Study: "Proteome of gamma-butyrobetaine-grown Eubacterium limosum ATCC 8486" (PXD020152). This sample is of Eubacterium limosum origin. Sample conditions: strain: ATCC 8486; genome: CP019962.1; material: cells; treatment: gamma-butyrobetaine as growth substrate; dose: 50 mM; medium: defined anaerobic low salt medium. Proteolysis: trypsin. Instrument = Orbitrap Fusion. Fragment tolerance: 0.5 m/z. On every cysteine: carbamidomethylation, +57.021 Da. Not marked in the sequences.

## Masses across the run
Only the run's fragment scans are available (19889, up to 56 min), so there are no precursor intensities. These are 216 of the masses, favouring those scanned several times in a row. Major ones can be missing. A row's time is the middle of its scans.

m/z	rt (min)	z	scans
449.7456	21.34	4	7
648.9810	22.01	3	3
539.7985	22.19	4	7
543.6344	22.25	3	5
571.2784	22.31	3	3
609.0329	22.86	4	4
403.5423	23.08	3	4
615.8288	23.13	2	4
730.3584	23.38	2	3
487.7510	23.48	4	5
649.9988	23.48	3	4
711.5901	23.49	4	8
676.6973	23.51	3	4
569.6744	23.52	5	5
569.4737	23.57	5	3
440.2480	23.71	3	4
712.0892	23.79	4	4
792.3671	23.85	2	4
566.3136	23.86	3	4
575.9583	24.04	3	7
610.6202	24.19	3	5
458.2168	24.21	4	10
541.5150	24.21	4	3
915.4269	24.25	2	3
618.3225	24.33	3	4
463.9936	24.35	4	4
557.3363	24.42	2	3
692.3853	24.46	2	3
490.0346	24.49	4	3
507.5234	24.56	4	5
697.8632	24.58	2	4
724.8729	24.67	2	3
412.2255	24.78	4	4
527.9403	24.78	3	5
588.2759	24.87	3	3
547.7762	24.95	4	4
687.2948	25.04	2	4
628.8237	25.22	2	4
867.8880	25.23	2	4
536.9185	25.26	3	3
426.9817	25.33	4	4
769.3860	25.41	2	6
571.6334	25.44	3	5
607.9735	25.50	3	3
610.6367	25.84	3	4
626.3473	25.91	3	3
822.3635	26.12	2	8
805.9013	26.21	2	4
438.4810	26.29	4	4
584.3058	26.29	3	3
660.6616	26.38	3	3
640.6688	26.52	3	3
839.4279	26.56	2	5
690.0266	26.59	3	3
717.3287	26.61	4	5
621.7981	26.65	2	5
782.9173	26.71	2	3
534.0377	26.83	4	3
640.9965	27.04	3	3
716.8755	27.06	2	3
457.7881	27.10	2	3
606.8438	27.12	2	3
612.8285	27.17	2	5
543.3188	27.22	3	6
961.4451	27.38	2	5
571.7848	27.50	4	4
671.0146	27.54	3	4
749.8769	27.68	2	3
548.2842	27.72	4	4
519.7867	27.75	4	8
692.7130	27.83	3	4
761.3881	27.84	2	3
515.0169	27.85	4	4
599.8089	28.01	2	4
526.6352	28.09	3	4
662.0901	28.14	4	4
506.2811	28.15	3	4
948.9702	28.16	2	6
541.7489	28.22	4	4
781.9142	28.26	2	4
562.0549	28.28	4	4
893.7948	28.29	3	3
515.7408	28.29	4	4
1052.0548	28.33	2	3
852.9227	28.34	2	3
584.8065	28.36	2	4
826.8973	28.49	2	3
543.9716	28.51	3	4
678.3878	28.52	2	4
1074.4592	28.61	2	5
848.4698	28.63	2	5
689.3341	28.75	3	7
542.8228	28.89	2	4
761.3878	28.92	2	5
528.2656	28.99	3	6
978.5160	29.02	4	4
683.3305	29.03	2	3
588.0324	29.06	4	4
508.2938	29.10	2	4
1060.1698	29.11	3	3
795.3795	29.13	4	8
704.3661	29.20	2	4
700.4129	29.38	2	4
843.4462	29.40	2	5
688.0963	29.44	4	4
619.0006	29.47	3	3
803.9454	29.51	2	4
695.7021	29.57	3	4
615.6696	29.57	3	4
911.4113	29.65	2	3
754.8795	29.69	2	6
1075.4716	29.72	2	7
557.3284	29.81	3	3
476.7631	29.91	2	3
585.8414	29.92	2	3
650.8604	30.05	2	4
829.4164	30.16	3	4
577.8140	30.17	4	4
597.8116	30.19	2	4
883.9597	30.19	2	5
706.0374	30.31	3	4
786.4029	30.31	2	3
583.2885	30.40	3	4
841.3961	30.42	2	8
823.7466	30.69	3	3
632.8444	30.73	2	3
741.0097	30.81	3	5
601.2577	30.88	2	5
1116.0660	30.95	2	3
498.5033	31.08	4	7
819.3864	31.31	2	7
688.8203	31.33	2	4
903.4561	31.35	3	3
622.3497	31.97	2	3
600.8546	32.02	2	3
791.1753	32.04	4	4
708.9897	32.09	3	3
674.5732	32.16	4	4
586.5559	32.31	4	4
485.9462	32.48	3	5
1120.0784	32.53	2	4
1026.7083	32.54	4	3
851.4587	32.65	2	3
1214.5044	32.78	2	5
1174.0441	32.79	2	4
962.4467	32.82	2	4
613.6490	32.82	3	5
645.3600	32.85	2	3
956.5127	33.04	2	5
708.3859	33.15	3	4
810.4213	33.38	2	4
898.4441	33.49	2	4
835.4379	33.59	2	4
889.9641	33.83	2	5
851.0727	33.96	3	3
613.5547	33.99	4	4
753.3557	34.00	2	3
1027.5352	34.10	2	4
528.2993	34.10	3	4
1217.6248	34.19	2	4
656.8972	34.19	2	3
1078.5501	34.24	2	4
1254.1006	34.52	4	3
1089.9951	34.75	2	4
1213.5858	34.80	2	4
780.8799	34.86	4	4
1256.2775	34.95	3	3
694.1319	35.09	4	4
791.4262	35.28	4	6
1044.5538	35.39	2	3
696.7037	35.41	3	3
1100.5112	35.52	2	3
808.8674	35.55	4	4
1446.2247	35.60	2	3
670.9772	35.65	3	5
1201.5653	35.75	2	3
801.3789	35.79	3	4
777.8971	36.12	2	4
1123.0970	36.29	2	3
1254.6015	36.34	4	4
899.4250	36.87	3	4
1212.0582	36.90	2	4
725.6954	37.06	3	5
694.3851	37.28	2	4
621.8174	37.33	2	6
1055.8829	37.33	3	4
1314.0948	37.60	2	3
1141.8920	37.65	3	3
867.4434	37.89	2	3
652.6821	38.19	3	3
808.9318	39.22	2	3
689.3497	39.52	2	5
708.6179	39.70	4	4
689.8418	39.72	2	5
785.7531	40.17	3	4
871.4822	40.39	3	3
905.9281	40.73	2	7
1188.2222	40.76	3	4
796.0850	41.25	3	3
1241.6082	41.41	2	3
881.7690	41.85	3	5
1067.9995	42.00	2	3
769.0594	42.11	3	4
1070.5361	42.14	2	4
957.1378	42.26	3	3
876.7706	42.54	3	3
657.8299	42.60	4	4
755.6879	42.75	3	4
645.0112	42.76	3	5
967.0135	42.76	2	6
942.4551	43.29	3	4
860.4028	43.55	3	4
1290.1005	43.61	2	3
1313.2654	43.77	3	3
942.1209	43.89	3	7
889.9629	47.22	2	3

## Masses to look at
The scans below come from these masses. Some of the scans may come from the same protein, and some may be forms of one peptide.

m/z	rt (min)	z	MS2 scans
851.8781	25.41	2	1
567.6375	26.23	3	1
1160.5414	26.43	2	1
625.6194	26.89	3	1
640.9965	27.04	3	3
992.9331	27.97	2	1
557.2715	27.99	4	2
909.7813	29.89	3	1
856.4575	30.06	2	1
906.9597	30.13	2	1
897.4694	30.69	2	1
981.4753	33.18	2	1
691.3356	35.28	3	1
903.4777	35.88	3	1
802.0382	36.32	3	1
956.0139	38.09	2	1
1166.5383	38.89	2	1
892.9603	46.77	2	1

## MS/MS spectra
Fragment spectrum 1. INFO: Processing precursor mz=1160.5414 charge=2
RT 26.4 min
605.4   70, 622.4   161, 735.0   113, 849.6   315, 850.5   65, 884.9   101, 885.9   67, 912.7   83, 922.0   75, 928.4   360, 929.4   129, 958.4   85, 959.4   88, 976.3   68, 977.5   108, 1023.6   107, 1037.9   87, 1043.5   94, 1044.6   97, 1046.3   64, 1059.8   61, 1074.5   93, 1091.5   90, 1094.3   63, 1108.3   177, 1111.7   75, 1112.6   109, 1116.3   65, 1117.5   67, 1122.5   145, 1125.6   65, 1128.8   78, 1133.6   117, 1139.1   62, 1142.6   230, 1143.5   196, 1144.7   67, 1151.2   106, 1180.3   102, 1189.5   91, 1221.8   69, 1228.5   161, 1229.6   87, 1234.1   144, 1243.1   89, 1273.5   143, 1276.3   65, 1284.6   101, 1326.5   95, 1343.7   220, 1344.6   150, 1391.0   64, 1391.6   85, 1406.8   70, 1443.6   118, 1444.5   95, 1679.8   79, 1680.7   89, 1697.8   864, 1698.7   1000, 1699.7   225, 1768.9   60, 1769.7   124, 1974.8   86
First choice: LCNYAPGTVDGQDGPETQAAVR at M+1
Confidence in the match: fairly confident
Lower-ranked matches: none close
Assignments:
605.4   70 b5-NH3+, 622.4   161 b5+, 735.0   113 n/a, 849.6   315 y17++, 850.5   65 n/a, 884.9   101 y18++, 885.9   67 n/a, 912.7   83 n/a, 922.0   75 n/a, 928.4   360 y9+, 929.4   129 y9+ isotope, 958.4   85 b9-H2O+, 959.4   88 b9-NH3+, 976.3   68 b9+, 977.5   108 n/a, 1023.6   107 y20++, 1037.9   87 n/a, 1043.5   94 y10+, 1044.6   97 n/a, 1046.3   64 n/a, 1059.8   61 n/a, 1074.5   93 b10-NH3+, 1091.5   90 b10+, 1094.3   63 n/a, 1108.3   177 n/a, 1111.7   75 n/a, 1112.6   109 n/a, 1116.3   65 n/a, 1117.5   67 n/a, 1122.5   145 n/a, 1125.6   65 n/a, 1128.8   78 n/a, 1133.6   117 n/a, 1139.1   62 n/a, 1142.6   230 n/a, 1143.5   196 n/a, 1144.7   67 n/a, 1151.2   106 precursor-H2O++, 1180.3   102 n/a, 1189.5   91 n/a, 1221.8   69 n/a, 1228.5   161 y12+, 1229.6   87 y12+ isotope, 1234.1   144 n/a, 1243.1   89 n/a, 1273.5   143 n/a, 1276.3   65 b12+, 1284.6   101 n/a, 1326.5   95 y13-NH3+, 1343.7   220 y13+, 1344.6   150 y13+ isotope, 1391.0   64 n/a, 1391.6   85 b13+, 1406.8   70 n/a, 1443.6   118 n/a, 1444.5   95 n/a, 1679.8   79 y17-H2O+, 1680.7   89 y17-H2O+ isotope, 1697.8   864 y17+, 1698.7   1000 y17+ isotope, 1699.7   225 n/a, 1768.9   60 y18+, 1769.7   124 n/a, 1974.8   86 b19+

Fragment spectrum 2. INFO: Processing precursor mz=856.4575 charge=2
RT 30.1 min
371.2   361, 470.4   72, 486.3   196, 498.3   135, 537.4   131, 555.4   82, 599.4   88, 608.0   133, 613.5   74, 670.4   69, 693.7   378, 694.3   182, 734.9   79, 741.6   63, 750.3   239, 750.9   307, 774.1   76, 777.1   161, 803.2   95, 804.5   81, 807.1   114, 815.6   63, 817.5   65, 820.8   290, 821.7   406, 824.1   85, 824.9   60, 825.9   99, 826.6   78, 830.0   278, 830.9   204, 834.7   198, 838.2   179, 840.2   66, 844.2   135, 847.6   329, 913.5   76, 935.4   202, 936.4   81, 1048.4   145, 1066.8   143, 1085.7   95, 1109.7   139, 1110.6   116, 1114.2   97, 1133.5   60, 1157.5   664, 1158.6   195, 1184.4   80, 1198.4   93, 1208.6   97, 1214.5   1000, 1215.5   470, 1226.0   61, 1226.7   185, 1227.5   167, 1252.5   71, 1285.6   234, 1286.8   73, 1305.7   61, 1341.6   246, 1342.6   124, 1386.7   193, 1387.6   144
First choice: VLITAGPTCEAIDPVR
Confidence in the match: confident
Lower-ranked matches: none close
Assignments:
371.2   361 y3+, 470.4   72 a5+, 486.3   196 y4+, 498.3   135 b5+, 537.4   131 b6-H2O+, 555.4   82 b6+, 599.4   88 y5+, 608.0   133 y11++, 613.5   74 n/a, 670.4   69 y6+, 693.7   378 y13++, 694.3   182 n/a, 734.9   79 n/a, 741.6   63 n/a, 750.3   239 n/a, 750.9   307 n/a, 774.1   76 n/a, 777.1   161 n/a, 803.2   95 n/a, 804.5   81 n/a, 807.1   114 y15++, 815.6   63 n/a, 817.5   65 n/a, 820.8   290 n/a, 821.7   406 n/a, 824.1   85 n/a, 824.9   60 n/a, 825.9   99 n/a, 826.6   78 n/a, 830.0   278 n/a, 830.9   204 n/a, 834.7   198 n/a, 838.2   179 n/a, 840.2   66 n/a, 844.2   135 n/a, 847.6   329 precursor-H2O++, 913.5   76 b9+, 935.4   202 n/a, 936.4   81 n/a, 1048.4   145 n/a, 1066.8   143 n/a, 1085.7   95 n/a, 1109.7   139 n/a, 1110.6   116 n/a, 1114.2   97 n/a, 1133.5   60 n/a, 1157.5   664 y10+, 1158.6   195 y10+ isotope, 1184.4   80 n/a, 1198.4   93 n/a, 1208.6   97 b12-H2O+, 1214.5   1000 y11+, 1215.5   470 y11+ isotope, 1226.0   61 n/a, 1226.7   185 b12+, 1227.5   167 b12+ isotope, 1252.5   71 n/a, 1285.6   234 y12+, 1286.8   73 n/a, 1305.7   61 n/a, 1341.6   246 b13+, 1342.6   124 b13+ isotope, 1386.7   193 y13+, 1387.6   144 y13+ isotope

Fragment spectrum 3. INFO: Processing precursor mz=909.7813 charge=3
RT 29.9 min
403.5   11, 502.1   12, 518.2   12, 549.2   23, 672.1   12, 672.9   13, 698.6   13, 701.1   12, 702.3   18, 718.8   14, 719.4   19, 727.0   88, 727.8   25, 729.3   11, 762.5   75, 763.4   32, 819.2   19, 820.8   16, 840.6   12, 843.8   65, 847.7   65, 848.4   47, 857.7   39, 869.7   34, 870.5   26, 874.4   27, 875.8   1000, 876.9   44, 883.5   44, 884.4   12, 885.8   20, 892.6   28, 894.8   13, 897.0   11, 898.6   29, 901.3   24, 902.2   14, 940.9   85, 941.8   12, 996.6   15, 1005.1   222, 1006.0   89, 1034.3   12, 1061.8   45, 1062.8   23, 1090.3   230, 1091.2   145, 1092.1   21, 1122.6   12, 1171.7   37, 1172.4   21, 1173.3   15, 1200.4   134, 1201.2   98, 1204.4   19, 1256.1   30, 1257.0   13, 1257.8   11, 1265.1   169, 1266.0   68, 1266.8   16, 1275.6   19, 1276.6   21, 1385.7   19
First choice: AQEGYGIEADGIAGPVTTEHLSEQVR
Confidence in the match: fairly confident
Lower-ranked matches: none close
Assignments:
403.5   11 n/a, 502.1   12 n/a, 518.2   12 n/a, 549.2   23 b5+, 672.1   12 n/a, 672.9   13 n/a, 698.6   13 n/a, 701.1   12 n/a, 702.3   18 n/a, 718.8   14 n/a, 719.4   19 n/a, 727.0   88 y13++, 727.8   25 n/a, 729.3   11 n/a, 762.5   75 y14++, 763.4   32 n/a, 819.2   19 n/a, 820.8   16 n/a, 840.6   12 n/a, 843.8   65 n/a, 847.7   65 y16++, 848.4   47 n/a, 857.7   39 n/a, 869.7   34 n/a, 870.5   26 n/a, 874.4   27 n/a, 875.8   1000 n/a, 876.9   44 n/a, 883.5   44 n/a, 884.4   12 n/a, 885.8   20 n/a, 892.6   28 n/a, 894.8   13 n/a, 897.0   11 n/a, 898.6   29 n/a, 901.3   24 b9-H2O+, 902.2   14 b9-H2O+ isotope, 940.9   85 y18++, 941.8   12 n/a, 996.6   15 n/a, 1005.1   222 y19++, 1006.0   89 n/a, 1034.3   12 n/a, 1061.8   45 y20++, 1062.8   23 n/a, 1090.3   230 y21++ or b22-H2O++, 1091.2   145 n/a, 1092.1   21 n/a, 1122.6   12 n/a, 1171.7   37 y22++, 1172.4   21 n/a, 1173.3   15 n/a, 1200.4   134 y23++, 1201.2   98 n/a, 1204.4   19 n/a, 1256.1   30 n/a, 1257.0   13 n/a, 1257.8   11 n/a, 1265.1   169 y24++, 1266.0   68 n/a, 1266.8   16 n/a, 1275.6   19 n/a, 1276.6   21 n/a, 1385.7   19 n/a

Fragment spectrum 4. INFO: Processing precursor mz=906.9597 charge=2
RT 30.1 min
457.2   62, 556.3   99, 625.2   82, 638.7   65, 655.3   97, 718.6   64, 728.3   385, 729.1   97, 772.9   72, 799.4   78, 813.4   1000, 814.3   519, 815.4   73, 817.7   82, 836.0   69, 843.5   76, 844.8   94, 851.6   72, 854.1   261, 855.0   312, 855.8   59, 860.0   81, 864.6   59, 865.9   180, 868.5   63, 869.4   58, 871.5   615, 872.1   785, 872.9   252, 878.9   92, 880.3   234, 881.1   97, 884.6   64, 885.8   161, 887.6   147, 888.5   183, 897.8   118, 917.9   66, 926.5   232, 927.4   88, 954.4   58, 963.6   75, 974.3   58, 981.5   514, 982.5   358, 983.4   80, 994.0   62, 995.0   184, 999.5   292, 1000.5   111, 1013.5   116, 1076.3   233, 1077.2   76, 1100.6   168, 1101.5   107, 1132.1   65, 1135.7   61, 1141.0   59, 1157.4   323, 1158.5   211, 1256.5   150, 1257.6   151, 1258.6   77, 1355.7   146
First choice: none found

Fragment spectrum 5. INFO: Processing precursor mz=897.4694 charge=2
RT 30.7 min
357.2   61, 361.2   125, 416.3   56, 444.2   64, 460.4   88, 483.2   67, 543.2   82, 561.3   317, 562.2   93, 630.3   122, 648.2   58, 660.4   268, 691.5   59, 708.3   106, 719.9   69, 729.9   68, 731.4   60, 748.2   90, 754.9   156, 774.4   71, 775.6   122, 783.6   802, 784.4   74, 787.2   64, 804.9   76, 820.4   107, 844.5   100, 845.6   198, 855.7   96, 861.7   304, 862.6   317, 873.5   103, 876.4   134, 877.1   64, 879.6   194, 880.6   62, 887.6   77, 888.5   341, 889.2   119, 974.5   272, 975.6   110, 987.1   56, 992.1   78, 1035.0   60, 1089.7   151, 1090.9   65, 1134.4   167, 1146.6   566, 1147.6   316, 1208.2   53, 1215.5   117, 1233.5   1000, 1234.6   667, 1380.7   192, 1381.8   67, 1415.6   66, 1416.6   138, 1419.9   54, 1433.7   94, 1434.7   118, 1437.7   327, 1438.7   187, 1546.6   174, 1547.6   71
First choice: VEGAGFSGDTNVVTVITK
Confidence in the match: confident
Lower-ranked matches: none close
Assignments:
357.2   61 b4+, 361.2   125 y3+, 416.3   56 n/a, 444.2   64 n/a, 460.4   88 y4+, 483.2   67 n/a, 543.2   82 b6-H2O+, 561.3   317 y5+, 562.2   93 y5+ isotope, 630.3   122 b7-H2O+, 648.2   58 b7+, 660.4   268 y6+, 691.5   59 n/a, 708.3   106 n/a, 719.9   69 n/a, 729.9   68 n/a, 731.4   60 n/a, 748.2   90 n/a, 754.9   156 y15++, 774.4   71 y16-H2O++, 775.6   122 n/a, 783.6   802 y16++, 784.4   74 n/a, 787.2   64 n/a, 804.9   76 n/a, 820.4   107 n/a, 844.5   100 n/a, 845.6   198 n/a, 855.7   96 n/a, 861.7   304 n/a, 862.6   317 n/a, 873.5   103 y8+, 876.4   134 n/a, 877.1   64 n/a, 879.6   194 n/a, 880.6   62 n/a, 887.6   77 n/a, 888.5   341 precursor-H2O++, 889.2   119 n/a, 974.5   272 y9+, 975.6   110 y9+ isotope, 987.1   56 n/a, 992.1   78 n/a, 1035.0   60 n/a, 1089.7   151 y10+, 1090.9   65 y10+ isotope, 1134.4   167 b12+, 1146.6   566 y11+, 1147.6   316 y11+ isotope, 1208.2   53 n/a, 1215.5   117 b13-H2O+ or y12-H2O+, 1233.5   1000 y12+ or b13+, 1234.6   667 n/a, 1380.7   192 y13+, 1381.8   67 y13+ isotope, 1415.6   66 b15-H2O+, 1416.6   138 b15-NH3+, 1419.9   54 n/a, 1433.7   94 b15+, 1434.7   118 n/a, 1437.7   327 y14+, 1438.7   187 y14+ isotope, 1546.6   174 b16+, 1547.6   71 b16+ isotope

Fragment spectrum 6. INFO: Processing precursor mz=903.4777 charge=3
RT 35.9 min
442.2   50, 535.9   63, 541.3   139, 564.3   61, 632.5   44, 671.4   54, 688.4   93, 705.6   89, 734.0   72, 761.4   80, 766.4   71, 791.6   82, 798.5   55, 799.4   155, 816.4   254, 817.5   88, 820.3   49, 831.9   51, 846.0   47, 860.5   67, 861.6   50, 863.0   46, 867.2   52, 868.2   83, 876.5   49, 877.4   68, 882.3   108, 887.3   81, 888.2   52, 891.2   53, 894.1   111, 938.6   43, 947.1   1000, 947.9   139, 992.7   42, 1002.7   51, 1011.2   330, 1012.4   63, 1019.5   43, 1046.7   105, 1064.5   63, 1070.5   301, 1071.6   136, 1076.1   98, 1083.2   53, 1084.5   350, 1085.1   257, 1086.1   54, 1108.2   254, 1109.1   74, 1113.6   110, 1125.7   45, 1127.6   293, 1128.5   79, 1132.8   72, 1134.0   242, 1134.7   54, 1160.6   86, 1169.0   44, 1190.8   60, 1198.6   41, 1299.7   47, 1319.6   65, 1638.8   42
First choice: NTLLVFQPAEEGPGGAGPIVESGVLEK
Confidence in the match: confident
Lower-ranked matches: none close
Assignments:
442.2   50 b4+, 535.9   63 y10++, 541.3   139 b5+, 564.3   61 y11++, 632.5   44 y6+, 671.4   54 b6-NH3+, 688.4   93 b6+, 705.6   89 y15++, 734.0   72 y16++, 761.4   80 y7+, 766.4   71 n/a, 791.6   82 b16++, 798.5   55 n/a, 799.4   155 b7-NH3+, 816.4   254 b7+, 817.5   88 b7+ isotope, 820.3   49 n/a, 831.9   51 n/a, 846.0   47 n/a, 860.5   67 y8+, 861.6   50 n/a, 863.0   46 y18++, 867.2   52 n/a, 868.2   83 b18++, 876.5   49 n/a, 877.4   68 n/a, 882.3   108 n/a, 887.3   81 n/a, 888.2   52 n/a, 891.2   53 n/a, 894.1   111 n/a, 938.6   43 n/a, 947.1   1000 y20++, 947.9   139 n/a, 992.7   42 n/a, 1002.7   51 n/a, 1011.2   330 y21++, 1012.4   63 n/a, 1019.5   43 n/a, 1046.7   105 n/a, 1064.5   63 n/a, 1070.5   301 y10+, 1071.6   136 y10+ isotope, 1076.1   98 n/a, 1083.2   53 n/a, 1084.5   350 y22++, 1085.1   257 n/a, 1086.1   54 n/a, 1108.2   254 n/a, 1109.1   74 n/a, 1113.6   110 b10+, 1125.7   45 n/a, 1127.6   293 y11+, 1128.5   79 y11+ isotope, 1132.8   72 n/a, 1134.0   242 y23++, 1134.7   54 n/a, 1160.6   86 b24++, 1169.0   44 n/a, 1190.8   60 y24++, 1198.6   41 y12+, 1299.7   47 b12+, 1319.6   65 n/a, 1638.8   42 b17+

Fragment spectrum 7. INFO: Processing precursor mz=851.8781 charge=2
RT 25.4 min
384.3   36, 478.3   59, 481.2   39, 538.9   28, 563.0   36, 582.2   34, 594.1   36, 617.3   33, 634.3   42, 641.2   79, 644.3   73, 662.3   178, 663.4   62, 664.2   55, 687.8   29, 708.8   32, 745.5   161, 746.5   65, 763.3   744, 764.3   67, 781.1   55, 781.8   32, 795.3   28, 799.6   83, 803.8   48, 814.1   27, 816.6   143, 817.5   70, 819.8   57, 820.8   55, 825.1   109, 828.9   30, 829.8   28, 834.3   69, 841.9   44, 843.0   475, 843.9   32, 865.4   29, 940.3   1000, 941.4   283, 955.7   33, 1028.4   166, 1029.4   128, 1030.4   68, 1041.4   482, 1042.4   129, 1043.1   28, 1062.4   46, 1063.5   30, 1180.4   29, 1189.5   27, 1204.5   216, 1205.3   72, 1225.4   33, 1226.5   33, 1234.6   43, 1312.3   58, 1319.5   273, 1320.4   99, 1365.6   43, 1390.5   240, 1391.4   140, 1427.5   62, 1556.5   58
First choice: AAAVADYTPSDYSDEK
Confidence in the match: confident
Lower-ranked matches: none close
Assignments:
384.3   36 b5+, 478.3   59 n/a, 481.2   39 b6-H2O+, 538.9   28 n/a, 563.0   36 n/a, 582.2   34 n/a, 594.1   36 n/a, 617.3   33 n/a, 634.3   42 a7+, 641.2   79 y5+, 644.3   73 b7-H2O+, 662.3   178 b7+, 663.4   62 b7+ isotope, 664.2   55 n/a, 687.8   29 n/a, 708.8   32 n/a, 745.5   161 y13++, 746.5   65 n/a, 763.3   744 b8+, 764.3   67 b8+ isotope, 781.1   55 n/a, 781.8   32 n/a, 795.3   28 n/a, 799.6   83 n/a, 803.8   48 n/a, 814.1   27 n/a, 816.6   143 y15++, 817.5   70 n/a, 819.8   57 n/a, 820.8   55 n/a, 825.1   109 n/a, 828.9   30 n/a, 829.8   28 n/a, 834.3   69 n/a, 841.9   44 n/a, 843.0   475 precursor-H2O++, 843.9   32 n/a, 865.4   29 n/a, 940.3   1000 y8+, 941.4   283 y8+ isotope, 955.7   33 n/a, 1028.4   166 n/a, 1029.4   128 n/a, 1030.4   68 n/a, 1041.4   482 y9+, 1042.4   129 y9+ isotope, 1043.1   28 n/a, 1062.4   46 b11+, 1063.5   30 b11+ isotope, 1180.4   29 n/a, 1189.5   27 n/a, 1204.5   216 y10+, 1205.3   72 y10+ isotope, 1225.4   33 b12+, 1226.5   33 n/a, 1234.6   43 n/a, 1312.3   58 n/a, 1319.5   273 y11+, 1320.4   99 y11+ isotope, 1365.6   43 n/a, 1390.5   240 y12+, 1391.4   140 y12+ isotope, 1427.5   62 b14+, 1556.5   58 b15+

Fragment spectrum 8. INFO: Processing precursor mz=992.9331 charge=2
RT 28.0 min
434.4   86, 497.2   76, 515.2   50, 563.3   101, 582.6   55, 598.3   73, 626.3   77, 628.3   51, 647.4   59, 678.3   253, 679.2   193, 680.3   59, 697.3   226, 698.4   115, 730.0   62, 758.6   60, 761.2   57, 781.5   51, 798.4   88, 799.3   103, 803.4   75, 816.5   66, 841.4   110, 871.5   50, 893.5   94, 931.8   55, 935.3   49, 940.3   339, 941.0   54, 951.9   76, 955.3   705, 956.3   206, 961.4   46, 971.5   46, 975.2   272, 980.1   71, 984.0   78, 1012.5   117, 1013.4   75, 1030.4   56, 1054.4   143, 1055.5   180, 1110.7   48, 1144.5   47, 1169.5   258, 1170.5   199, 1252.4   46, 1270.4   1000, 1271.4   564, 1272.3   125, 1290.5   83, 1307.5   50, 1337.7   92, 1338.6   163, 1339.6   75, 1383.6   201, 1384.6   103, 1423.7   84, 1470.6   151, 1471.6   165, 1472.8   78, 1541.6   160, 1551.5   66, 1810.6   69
First choice: ENAEASITDVNYDECVR
Confidence in the match: confident
Lower-ranked matches: none close
Assignments:
434.4   86 y3+, 497.2   76 b5-H2O+, 515.2   50 b5+, 563.3   101 y4+, 582.6   55 n/a, 598.3   73 n/a, 626.3   77 n/a, 628.3   51 n/a, 647.4   59 n/a, 678.3   253 y5+, 679.2   193 n/a, 680.3   59 n/a, 697.3   226 b7-H2O+, 698.4   115 n/a, 730.0   62 n/a, 758.6   60 n/a, 761.2   57 n/a, 781.5   51 n/a, 798.4   88 b8-H2O+, 799.3   103 b8-NH3+, 803.4   75 n/a, 816.5   66 b8+, 841.4   110 y6+, 871.5   50 y15++, 893.5   94 n/a, 931.8   55 n/a, 935.3   49 n/a, 940.3   339 n/a, 941.0   54 n/a, 951.9   76 n/a, 955.3   705 y7+, 956.3   206 y7+ isotope, 961.4   46 n/a, 971.5   46 n/a, 975.2   272 n/a, 980.1   71 n/a, 984.0   78 precursor-H2O++, 1012.5   117 b10-H2O+, 1013.4   75 n/a, 1030.4   56 b10+, 1054.4   143 y8+, 1055.5   180 n/a, 1110.7   48 n/a, 1144.5   47 b11+, 1169.5   258 y9+, 1170.5   199 y9+ isotope, 1252.4   46 y10-H2O+, 1270.4   1000 y10+, 1271.4   564 y10+ isotope, 1272.3   125 n/a, 1290.5   83 b12-NH3+, 1307.5   50 b12+, 1337.7   92 n/a, 1338.6   163 n/a, 1339.6   75 n/a, 1383.6   201 y11+, 1384.6   103 y11+ isotope, 1423.7   84 n/a, 1470.6   151 y12+, 1471.6   165 y12+ isotope, 1472.8   78 n/a, 1541.6   160 y13+, 1551.5   66 b14+, 1810.6   69 b16+

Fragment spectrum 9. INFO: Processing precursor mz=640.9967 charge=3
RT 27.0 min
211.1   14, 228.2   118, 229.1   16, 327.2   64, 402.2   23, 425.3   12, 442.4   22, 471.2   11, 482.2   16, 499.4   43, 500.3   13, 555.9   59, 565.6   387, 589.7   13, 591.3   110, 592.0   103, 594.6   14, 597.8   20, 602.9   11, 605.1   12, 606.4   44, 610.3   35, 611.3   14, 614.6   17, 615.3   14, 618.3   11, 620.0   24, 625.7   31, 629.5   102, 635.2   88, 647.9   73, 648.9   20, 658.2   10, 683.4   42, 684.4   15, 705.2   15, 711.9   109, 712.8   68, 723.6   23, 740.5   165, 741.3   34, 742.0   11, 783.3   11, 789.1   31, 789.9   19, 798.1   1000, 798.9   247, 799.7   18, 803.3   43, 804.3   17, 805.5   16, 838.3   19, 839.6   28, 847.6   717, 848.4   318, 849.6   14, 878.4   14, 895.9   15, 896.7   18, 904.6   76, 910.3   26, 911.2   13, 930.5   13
First choice: no reliable match

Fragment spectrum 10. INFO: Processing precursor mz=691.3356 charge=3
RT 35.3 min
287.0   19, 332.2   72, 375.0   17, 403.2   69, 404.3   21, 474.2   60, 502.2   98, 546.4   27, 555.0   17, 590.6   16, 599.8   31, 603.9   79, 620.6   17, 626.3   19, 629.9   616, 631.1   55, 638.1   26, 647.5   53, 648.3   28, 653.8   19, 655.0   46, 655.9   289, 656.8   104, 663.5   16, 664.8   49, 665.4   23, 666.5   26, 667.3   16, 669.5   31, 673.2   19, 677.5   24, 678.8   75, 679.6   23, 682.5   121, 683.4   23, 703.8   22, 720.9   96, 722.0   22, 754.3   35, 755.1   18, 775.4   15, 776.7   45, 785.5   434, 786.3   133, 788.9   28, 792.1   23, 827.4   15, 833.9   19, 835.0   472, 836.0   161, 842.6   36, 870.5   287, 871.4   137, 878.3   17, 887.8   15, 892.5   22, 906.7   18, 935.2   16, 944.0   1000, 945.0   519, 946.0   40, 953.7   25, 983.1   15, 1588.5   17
First choice: unassigned

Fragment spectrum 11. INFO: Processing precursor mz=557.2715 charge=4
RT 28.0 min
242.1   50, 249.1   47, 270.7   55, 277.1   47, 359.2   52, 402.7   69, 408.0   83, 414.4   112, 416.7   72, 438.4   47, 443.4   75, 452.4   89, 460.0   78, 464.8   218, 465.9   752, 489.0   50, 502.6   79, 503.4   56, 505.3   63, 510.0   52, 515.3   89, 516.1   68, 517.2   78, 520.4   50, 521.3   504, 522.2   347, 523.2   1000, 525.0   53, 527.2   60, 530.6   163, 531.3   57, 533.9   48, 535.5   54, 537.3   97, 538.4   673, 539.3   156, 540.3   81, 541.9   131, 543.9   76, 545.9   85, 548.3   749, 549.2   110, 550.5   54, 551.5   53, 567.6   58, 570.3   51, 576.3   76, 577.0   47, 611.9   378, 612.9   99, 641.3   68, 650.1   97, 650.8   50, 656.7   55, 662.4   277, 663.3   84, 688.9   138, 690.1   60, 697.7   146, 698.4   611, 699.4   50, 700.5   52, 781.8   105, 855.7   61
First choice: LKEEFGQATFFTATDGNHGR
Confidence in the match: fairly confident
Lower-ranked matches: none close
Assignments:
242.1   50 n/a, 249.1   47 n/a, 270.7   55 n/a, 277.1   47 n/a, 359.2   52 n/a, 402.7   69 n/a, 408.0   83 n/a, 414.4   112 y8++, 416.7   72 n/a, 438.4   47 n/a, 443.4   75 n/a, 452.4   89 b8++, 460.0   78 n/a, 464.8   218 y9++, 465.9   752 y13+++, 489.0   50 n/a, 502.6   79 n/a, 503.4   56 n/a, 505.3   63 n/a, 510.0   52 n/a, 515.3   89 n/a, 516.1   68 n/a, 517.2   78 n/a, 520.4   50 n/a, 521.3   504 n/a, 522.2   347 n/a, 523.2   1000 y5-NH3+, 525.0   53 n/a, 527.2   60 n/a, 530.6   163 n/a, 531.3   57 n/a, 533.9   48 n/a, 535.5   54 n/a, 537.3   97 n/a, 538.4   673 y10++, 539.3   156 n/a, 540.3   81 n/a, 541.9   131 n/a, 543.9   76 n/a, 545.9   85 n/a, 548.3   749 n/a, 549.2   110 n/a, 550.5   54 n/a, 551.5   53 n/a, 567.6   58 n/a, 570.3   51 n/a, 576.3   76 n/a, 577.0   47 n/a, 611.9   378 y11++, 612.9   99 n/a, 641.3   68 n/a, 650.1   97 b11++, 650.8   50 n/a, 656.7   55 n/a, 662.4   277 y12++ or y18+++, 663.3   84 n/a, 688.9   138 y13-H2O++, 690.1   60 n/a, 697.7   146 y13++, 698.4   611 n/a, 699.4   50 n/a, 700.5   52 b12++, 781.8   105 n/a, 855.7   61 n/a

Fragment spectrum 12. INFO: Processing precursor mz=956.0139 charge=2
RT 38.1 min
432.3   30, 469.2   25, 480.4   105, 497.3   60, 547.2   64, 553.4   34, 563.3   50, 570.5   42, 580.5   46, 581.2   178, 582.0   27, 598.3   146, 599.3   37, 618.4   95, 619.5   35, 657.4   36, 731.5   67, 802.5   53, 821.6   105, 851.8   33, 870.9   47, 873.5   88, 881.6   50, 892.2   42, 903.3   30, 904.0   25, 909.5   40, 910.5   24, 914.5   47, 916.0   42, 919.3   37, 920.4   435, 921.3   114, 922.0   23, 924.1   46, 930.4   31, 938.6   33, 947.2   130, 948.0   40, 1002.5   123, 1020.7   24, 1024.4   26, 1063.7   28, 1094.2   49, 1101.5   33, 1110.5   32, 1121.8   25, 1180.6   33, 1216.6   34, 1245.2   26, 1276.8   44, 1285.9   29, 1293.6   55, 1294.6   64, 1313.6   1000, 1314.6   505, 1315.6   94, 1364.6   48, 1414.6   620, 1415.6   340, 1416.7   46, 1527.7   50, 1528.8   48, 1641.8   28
First choice: GLVNITPDVEAALADSGIR
Confidence in the match: confident
Lower-ranked matches: none close
Assignments:
432.3   30 y4+, 469.2   25 a5+, 480.4   105 b5-NH3+, 497.3   60 b5+, 547.2   64 y5+, 553.4   34 n/a, 563.3   50 n/a, 570.5   42 n/a, 580.5   46 n/a, 581.2   178 b6-NH3+, 582.0   27 n/a, 598.3   146 b6+, 599.3   37 b6+ isotope, 618.4   95 y6+, 619.5   35 y6+ isotope, 657.4   36 y13++, 731.5   67 y7+, 802.5   53 y8+, 821.6   105 y16++, 851.8   33 n/a, 870.9   47 y17++, 873.5   88 y9+, 881.6   50 n/a, 892.2   42 n/a, 903.3   30 n/a, 904.0   25 n/a, 909.5   40 b9+, 910.5   24 b9+ isotope, 914.5   47 n/a, 916.0   42 n/a, 919.3   37 n/a, 920.4   435 n/a, 921.3   114 n/a, 922.0   23 n/a, 924.1   46 n/a, 930.4   31 n/a, 938.6   33 n/a, 947.2   130 precursor-H2O++, 948.0   40 n/a, 1002.5   123 y10+, 1020.7   24 n/a, 1024.4   26 n/a, 1063.7   28 n/a, 1094.2   49 n/a, 1101.5   33 y11+, 1110.5   32 n/a, 1121.8   25 n/a, 1180.6   33 b12+, 1216.6   34 y12+, 1245.2   26 n/a, 1276.8   44 b13-NH3+, 1285.9   29 n/a, 1293.6   55 b13+, 1294.6   64 n/a, 1313.6   1000 y13+, 1314.6   505 y13+ isotope, 1315.6   94 n/a, 1364.6   48 b14+, 1414.6   620 y14+, 1415.6   340 y14+ isotope, 1416.7   46 n/a, 1527.7   50 y15+, 1528.8   48 y15+ isotope, 1641.8   28 y16+

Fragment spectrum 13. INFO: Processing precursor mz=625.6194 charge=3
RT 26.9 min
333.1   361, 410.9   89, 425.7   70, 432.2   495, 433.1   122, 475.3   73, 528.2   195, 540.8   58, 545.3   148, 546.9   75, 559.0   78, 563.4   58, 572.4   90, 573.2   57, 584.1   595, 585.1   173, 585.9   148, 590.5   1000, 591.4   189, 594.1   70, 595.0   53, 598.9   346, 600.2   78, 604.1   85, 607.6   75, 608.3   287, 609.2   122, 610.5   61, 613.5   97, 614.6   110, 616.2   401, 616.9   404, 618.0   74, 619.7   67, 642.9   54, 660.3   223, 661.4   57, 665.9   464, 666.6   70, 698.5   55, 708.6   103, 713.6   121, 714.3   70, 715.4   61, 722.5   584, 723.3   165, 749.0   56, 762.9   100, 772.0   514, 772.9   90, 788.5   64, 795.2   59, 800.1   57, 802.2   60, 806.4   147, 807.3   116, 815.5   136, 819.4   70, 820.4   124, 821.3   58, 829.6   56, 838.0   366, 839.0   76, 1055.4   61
First choice: SIVNHDEMECDLVSAR
Confidence in the match: confident
Lower-ranked matches: none close
Assignments:
333.1   361 y3+, 410.9   89 y7++, 425.7   70 n/a, 432.2   495 y4+, 433.1   122 y4+ isotope, 475.3   73 y8++, 528.2   195 b9++, 540.8   58 y9++, 545.3   148 y5+, 546.9   75 n/a, 559.0   78 n/a, 563.4   58 n/a, 572.4   90 n/a, 573.2   57 n/a, 584.1   595 n/a, 585.1   173 n/a, 585.9   148 n/a, 590.5   1000 n/a, 591.4   189 n/a, 594.1   70 n/a, 595.0   53 n/a, 598.9   346 n/a, 600.2   78 n/a, 604.1   85 n/a, 607.6   75 n/a, 608.3   287 b10++, 609.2   122 n/a, 610.5   61 n/a, 613.5   97 n/a, 614.6   110 n/a, 616.2   401 n/a, 616.9   404 n/a, 618.0   74 n/a, 619.7   67 n/a, 642.9   54 n/a, 660.3   223 y6+, 661.4   57 y6+ isotope, 665.9   464 b11++, 666.6   70 n/a, 698.5   55 n/a, 708.6   103 n/a, 713.6   121 n/a, 714.3   70 n/a, 715.4   61 n/a, 722.5   584 b12++, 723.3   165 n/a, 749.0   56 n/a, 762.9   100 b13-H2O++, 772.0   514 b13++, 772.9   90 n/a, 788.5   64 y13++, 795.2   59 b7+, 800.1   57 n/a, 802.2   60 n/a, 806.4   147 b14-H2O++, 807.3   116 n/a, 815.5   136 b14++, 819.4   70 n/a, 820.4   124 y7+, 821.3   58 y7+ isotope, 829.6   56 n/a, 838.0   366 y14++, 839.0   76 n/a, 1055.4   61 b9+

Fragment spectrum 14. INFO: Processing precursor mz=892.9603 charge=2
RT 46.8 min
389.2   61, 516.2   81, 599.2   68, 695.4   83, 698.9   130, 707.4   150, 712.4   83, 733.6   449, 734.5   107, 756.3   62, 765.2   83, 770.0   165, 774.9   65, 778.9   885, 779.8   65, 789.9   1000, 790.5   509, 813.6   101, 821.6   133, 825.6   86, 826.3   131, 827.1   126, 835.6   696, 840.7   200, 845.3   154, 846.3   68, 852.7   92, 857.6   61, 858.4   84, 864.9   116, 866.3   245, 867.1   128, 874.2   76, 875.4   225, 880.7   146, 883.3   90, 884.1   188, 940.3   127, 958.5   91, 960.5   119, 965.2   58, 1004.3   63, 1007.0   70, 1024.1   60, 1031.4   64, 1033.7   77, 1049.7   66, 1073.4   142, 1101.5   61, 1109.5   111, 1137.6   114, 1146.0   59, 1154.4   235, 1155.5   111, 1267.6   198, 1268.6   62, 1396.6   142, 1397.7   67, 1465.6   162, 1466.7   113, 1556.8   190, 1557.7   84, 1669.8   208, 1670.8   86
First choice: ENVAGQILDTILECLP
Confidence in the match: confident
Lower-ranked matches: none close
Assignments:
389.2   61 y3+, 516.2   81 n/a, 599.2   68 b6+, 695.4   83 b7-NH3+, 698.9   130 n/a, 707.4   150 n/a, 712.4   83 b7+, 733.6   449 n/a, 734.5   107 n/a, 756.3   62 n/a, 765.2   83 n/a, 770.0   165 n/a, 774.9   65 n/a, 778.9   885 n/a, 779.8   65 n/a, 789.9   1000 n/a, 790.5   509 n/a, 813.6   101 n/a, 821.6   133 n/a, 825.6   86 b8+, 826.3   131 n/a, 827.1   126 n/a, 835.6   696 n/a, 840.7   200 n/a, 845.3   154 y7+, 846.3   68 y7+ isotope, 852.7   92 n/a, 857.6   61 n/a, 858.4   84 n/a, 864.9   116 n/a, 866.3   245 n/a, 867.1   128 n/a, 874.2   76 n/a, 875.4   225 n/a, 880.7   146 n/a, 883.3   90 n/a, 884.1   188 precursor-H2O++, 940.3   127 b9+, 958.5   91 n/a, 960.5   119 y8+, 965.2   58 n/a, 1004.3   63 n/a, 1007.0   70 n/a, 1024.1   60 n/a, 1031.4   64 n/a, 1033.7   77 n/a, 1049.7   66 n/a, 1073.4   142 y9+, 1101.5   61 n/a, 1109.5   111 n/a, 1137.6   114 b11-NH3+, 1146.0   59 n/a, 1154.4   235 b11+, 1155.5   111 b11+ isotope, 1267.6   198 b12+, 1268.6   62 b12+ isotope, 1396.6   142 b13+, 1397.7   67 b13+ isotope, 1465.6   162 n/a, 1466.7   113 n/a, 1556.8   190 b14+, 1557.7   84 b14+ isotope, 1669.8   208 b15+, 1670.8   86 b15+ isotope

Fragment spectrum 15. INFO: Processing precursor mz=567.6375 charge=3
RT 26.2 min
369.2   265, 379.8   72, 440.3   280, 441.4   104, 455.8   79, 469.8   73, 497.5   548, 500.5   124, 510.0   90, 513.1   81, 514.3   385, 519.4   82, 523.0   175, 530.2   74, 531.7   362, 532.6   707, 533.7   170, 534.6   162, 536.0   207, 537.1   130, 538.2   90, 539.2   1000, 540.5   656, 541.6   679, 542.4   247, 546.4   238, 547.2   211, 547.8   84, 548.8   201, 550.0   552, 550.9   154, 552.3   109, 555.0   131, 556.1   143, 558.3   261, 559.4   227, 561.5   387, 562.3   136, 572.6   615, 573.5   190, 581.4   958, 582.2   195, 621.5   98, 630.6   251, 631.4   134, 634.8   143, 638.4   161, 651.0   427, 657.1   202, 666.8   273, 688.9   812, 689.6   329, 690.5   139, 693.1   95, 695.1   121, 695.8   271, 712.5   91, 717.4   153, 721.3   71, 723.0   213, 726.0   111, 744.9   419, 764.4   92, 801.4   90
First choice: no confident match

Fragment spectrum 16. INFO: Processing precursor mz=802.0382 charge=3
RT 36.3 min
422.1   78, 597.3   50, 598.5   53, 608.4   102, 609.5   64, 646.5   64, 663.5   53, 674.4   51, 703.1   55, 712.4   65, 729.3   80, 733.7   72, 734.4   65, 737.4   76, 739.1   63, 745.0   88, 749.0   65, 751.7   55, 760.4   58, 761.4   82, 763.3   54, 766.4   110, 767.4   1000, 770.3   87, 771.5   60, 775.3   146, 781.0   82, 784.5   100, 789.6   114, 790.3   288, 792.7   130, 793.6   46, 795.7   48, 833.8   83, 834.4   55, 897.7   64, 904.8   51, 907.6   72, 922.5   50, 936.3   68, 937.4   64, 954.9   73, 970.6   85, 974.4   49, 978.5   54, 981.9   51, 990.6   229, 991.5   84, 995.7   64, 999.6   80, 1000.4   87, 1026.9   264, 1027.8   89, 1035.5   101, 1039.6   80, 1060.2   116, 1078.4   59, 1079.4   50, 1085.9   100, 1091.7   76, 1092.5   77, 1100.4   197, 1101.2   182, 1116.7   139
First choice: unassigned

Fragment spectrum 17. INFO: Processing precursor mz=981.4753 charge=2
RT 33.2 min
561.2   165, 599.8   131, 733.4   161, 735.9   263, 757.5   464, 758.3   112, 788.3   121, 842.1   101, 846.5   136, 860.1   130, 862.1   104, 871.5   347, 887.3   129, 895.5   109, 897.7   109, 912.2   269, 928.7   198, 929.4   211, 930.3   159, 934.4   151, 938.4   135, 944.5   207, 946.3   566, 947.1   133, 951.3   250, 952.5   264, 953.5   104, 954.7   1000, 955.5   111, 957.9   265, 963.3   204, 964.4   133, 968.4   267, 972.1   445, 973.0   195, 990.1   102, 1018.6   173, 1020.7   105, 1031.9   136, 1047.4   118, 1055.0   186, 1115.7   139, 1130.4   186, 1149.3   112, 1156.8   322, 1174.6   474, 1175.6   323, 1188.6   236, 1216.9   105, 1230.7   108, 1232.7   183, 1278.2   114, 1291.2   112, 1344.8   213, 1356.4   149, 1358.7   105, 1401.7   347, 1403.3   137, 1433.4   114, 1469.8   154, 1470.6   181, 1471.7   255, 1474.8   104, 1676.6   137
First choice: QDGFIGDVCVNPVTIDGR
Confidence in the match: fairly confident
Lower-ranked matches: none close
Assignments:
561.2   165 y5+ or b5+, 599.8   131 n/a, 733.4   161 b7+, 735.9   263 n/a, 757.5   464 y7+, 758.3   112 y7+ isotope, 788.3   121 n/a, 842.1   101 n/a, 846.5   136 n/a, 860.1   130 y16++, 862.1   104 n/a, 871.5   347 y8+, 887.3   129 n/a, 895.5   109 n/a, 897.7   109 n/a, 912.2   269 n/a, 928.7   198 n/a, 929.4   211 n/a, 930.3   159 n/a, 934.4   151 n/a, 938.4   135 n/a, 944.5   207 n/a, 946.3   566 n/a, 947.1   133 n/a, 951.3   250 n/a, 952.5   264 y9-H2O+, 953.5   104 y9-H2O+ isotope, 954.7   1000 n/a, 955.5   111 n/a, 957.9   265 n/a, 963.3   204 n/a, 964.4   133 n/a, 968.4   267 n/a, 972.1   445 precursor-H2O++, 973.0   195 n/a, 990.1   102 n/a, 1018.6   173 n/a, 1020.7   105 n/a, 1031.9   136 n/a, 1047.4   118 n/a, 1055.0   186 n/a, 1115.7   139 n/a, 1130.4   186 n/a, 1149.3   112 n/a, 1156.8   322 n/a, 1174.6   474 n/a, 1175.6   323 n/a, 1188.6   236 b11-NH3+, 1216.9   105 n/a, 1230.7   108 n/a, 1232.7   183 n/a, 1278.2   114 n/a, 1291.2   112 n/a, 1344.8   213 y12+, 1356.4   149 n/a, 1358.7   105 n/a, 1401.7   347 y13+, 1403.3   137 n/a, 1433.4   114 n/a, 1469.8   154 n/a, 1470.6   181 n/a, 1471.7   255 n/a, 1474.8   104 n/a, 1676.6   137 n/a

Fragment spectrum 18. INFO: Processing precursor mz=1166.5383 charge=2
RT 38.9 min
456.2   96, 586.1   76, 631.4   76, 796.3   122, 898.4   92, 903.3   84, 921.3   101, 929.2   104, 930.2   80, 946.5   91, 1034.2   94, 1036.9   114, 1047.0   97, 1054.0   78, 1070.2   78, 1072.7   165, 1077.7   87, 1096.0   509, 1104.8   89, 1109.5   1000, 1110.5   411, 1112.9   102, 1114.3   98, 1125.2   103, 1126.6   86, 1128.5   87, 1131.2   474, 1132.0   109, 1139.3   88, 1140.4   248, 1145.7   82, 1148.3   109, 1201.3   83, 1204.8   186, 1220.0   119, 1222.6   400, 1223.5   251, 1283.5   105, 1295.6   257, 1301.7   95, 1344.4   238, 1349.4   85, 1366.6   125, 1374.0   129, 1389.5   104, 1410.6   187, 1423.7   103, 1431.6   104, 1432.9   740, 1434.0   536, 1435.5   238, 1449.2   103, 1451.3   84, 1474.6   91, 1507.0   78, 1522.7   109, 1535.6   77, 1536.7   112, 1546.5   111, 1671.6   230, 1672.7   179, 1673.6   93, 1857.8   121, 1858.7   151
First choice: ICTVWGGFDGEPDTPLEYFK at M+1
Confidence in the match: fairly confident
Lower-ranked matches: none close
Assignments:
456.2   96 b4-H2O+, 586.1   76 y4+, 631.4   76 n/a, 796.3   122 y6+, 898.4   92 n/a, 903.3   84 b8-H2O+, 921.3   101 b8+, 929.2   104 n/a, 930.2   80 n/a, 946.5   91 n/a, 1034.2   94 n/a, 1036.9   114 n/a, 1047.0   97 n/a, 1054.0   78 n/a, 1070.2   78 n/a, 1072.7   165 n/a, 1077.7   87 n/a, 1096.0   509 n/a, 1104.8   89 n/a, 1109.5   1000 y9+, 1110.5   411 y9+ isotope, 1112.9   102 n/a, 1114.3   98 n/a, 1125.2   103 n/a, 1126.6   86 n/a, 1128.5   87 n/a, 1131.2   474 n/a, 1132.0   109 n/a, 1139.3   88 n/a, 1140.4   248 n/a, 1145.7   82 n/a, 1148.3   109 n/a, 1201.3   83 n/a, 1204.8   186 n/a, 1220.0   119 n/a, 1222.6   400 b11+, 1223.5   251 b11+ isotope, 1283.5   105 n/a, 1295.6   257 y11+, 1301.7   95 n/a, 1344.4   238 n/a, 1349.4   85 n/a, 1366.6   125 n/a, 1374.0   129 n/a, 1389.5   104 n/a, 1410.6   187 y12+, 1423.7   103 n/a, 1431.6   104 n/a, 1432.9   740 n/a, 1434.0   536 n/a, 1435.5   238 n/a, 1449.2   103 n/a, 1451.3   84 n/a, 1474.6   91 n/a, 1507.0   78 n/a, 1522.7   109 n/a, 1535.6   77 b14+, 1536.7   112 n/a, 1546.5   111 n/a, 1671.6   230 y15+, 1672.7   179 y15+ isotope, 1673.6   93 n/a, 1857.8   121 y16+, 1858.7   151 y16+ isotope

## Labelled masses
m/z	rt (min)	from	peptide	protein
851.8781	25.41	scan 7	AAAVADYTPSDYSDEK	coaBC
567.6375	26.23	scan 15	unassigned	-
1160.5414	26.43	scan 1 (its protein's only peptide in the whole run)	LCNYAPGTVDGQDGPETQAAVR at M+1	Zinc D-Ala-D-Ala carboxypeptidase (A0AAC9W0R8) (rests on one peptide)
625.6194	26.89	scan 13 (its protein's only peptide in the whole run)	SIVNHDEMECDLVSAR	protein adenylyltransferase (A0AAC9W4L1) (rests on one peptide)
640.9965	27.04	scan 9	unassigned	-
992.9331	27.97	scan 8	ENAEASITDVNYDECVR	dpaL
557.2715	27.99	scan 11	LKEEFGQATFFTATDGNHGR	dpaL
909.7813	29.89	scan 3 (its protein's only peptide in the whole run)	AQEGYGIEADGIAGPVTTEHLSEQVR	Zinc D-Ala-D-Ala carboxypeptidase (A0AAC9W0R8) (rests on one peptide)
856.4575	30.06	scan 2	VLITAGPTCEAIDPVR	coaBC
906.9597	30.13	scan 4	unassigned	-
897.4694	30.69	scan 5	VEGAGFSGDTNVVTVITK	coaBC
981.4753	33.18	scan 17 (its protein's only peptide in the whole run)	QDGFIGDVCVNPVTIDGR	Transcriptional regulator (A0AAC9W0V8) (rests on one peptide)
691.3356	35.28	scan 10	unassigned	-
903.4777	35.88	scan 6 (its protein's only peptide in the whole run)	NTLLVFQPAEEGPGGAGPIVESGVLEK	Amidohydrolase (A0AAC9W3C4) (rests on one peptide)
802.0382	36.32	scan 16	unassigned	-
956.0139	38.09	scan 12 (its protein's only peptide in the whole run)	GLVNITPDVEAALADSGIR	Secondary thiamine-phosphate synthase enzyme (A0AAC9QWS2) (rests on one peptide)
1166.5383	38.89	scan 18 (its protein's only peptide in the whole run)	ICTVWGGFDGEPDTPLEYFK at M+1	Uncharacterized protein (A0AAC9W2W0) (rests on one peptide)
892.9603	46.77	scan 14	ENVAGQILDTILECLP	coaBC

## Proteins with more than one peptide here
- Scans 1 and 3: 2 peptides of Zinc D-Ala-D-Ala carboxypeptidase (B2M23_00665, A0AAC9W0R8). These scans cover residues 14-35 and 37-62 of its 244 residues.
- Scans 2, 5, 7 and 14: 4 peptides of Coenzyme A biosynthesis bifunctional protein CoaBC (coaBC, A0AAC9QX68). These scans cover residues 191-206, 274-289, 354-371 and 383-398 of its 398 residues.
- Scans 8 and 11: 2 peptides of Diaminopropionate ammonia-lyase (dpaL, A0ABT5UMM7). These scans cover residues 108-127 and 159-175 of its 403 residues.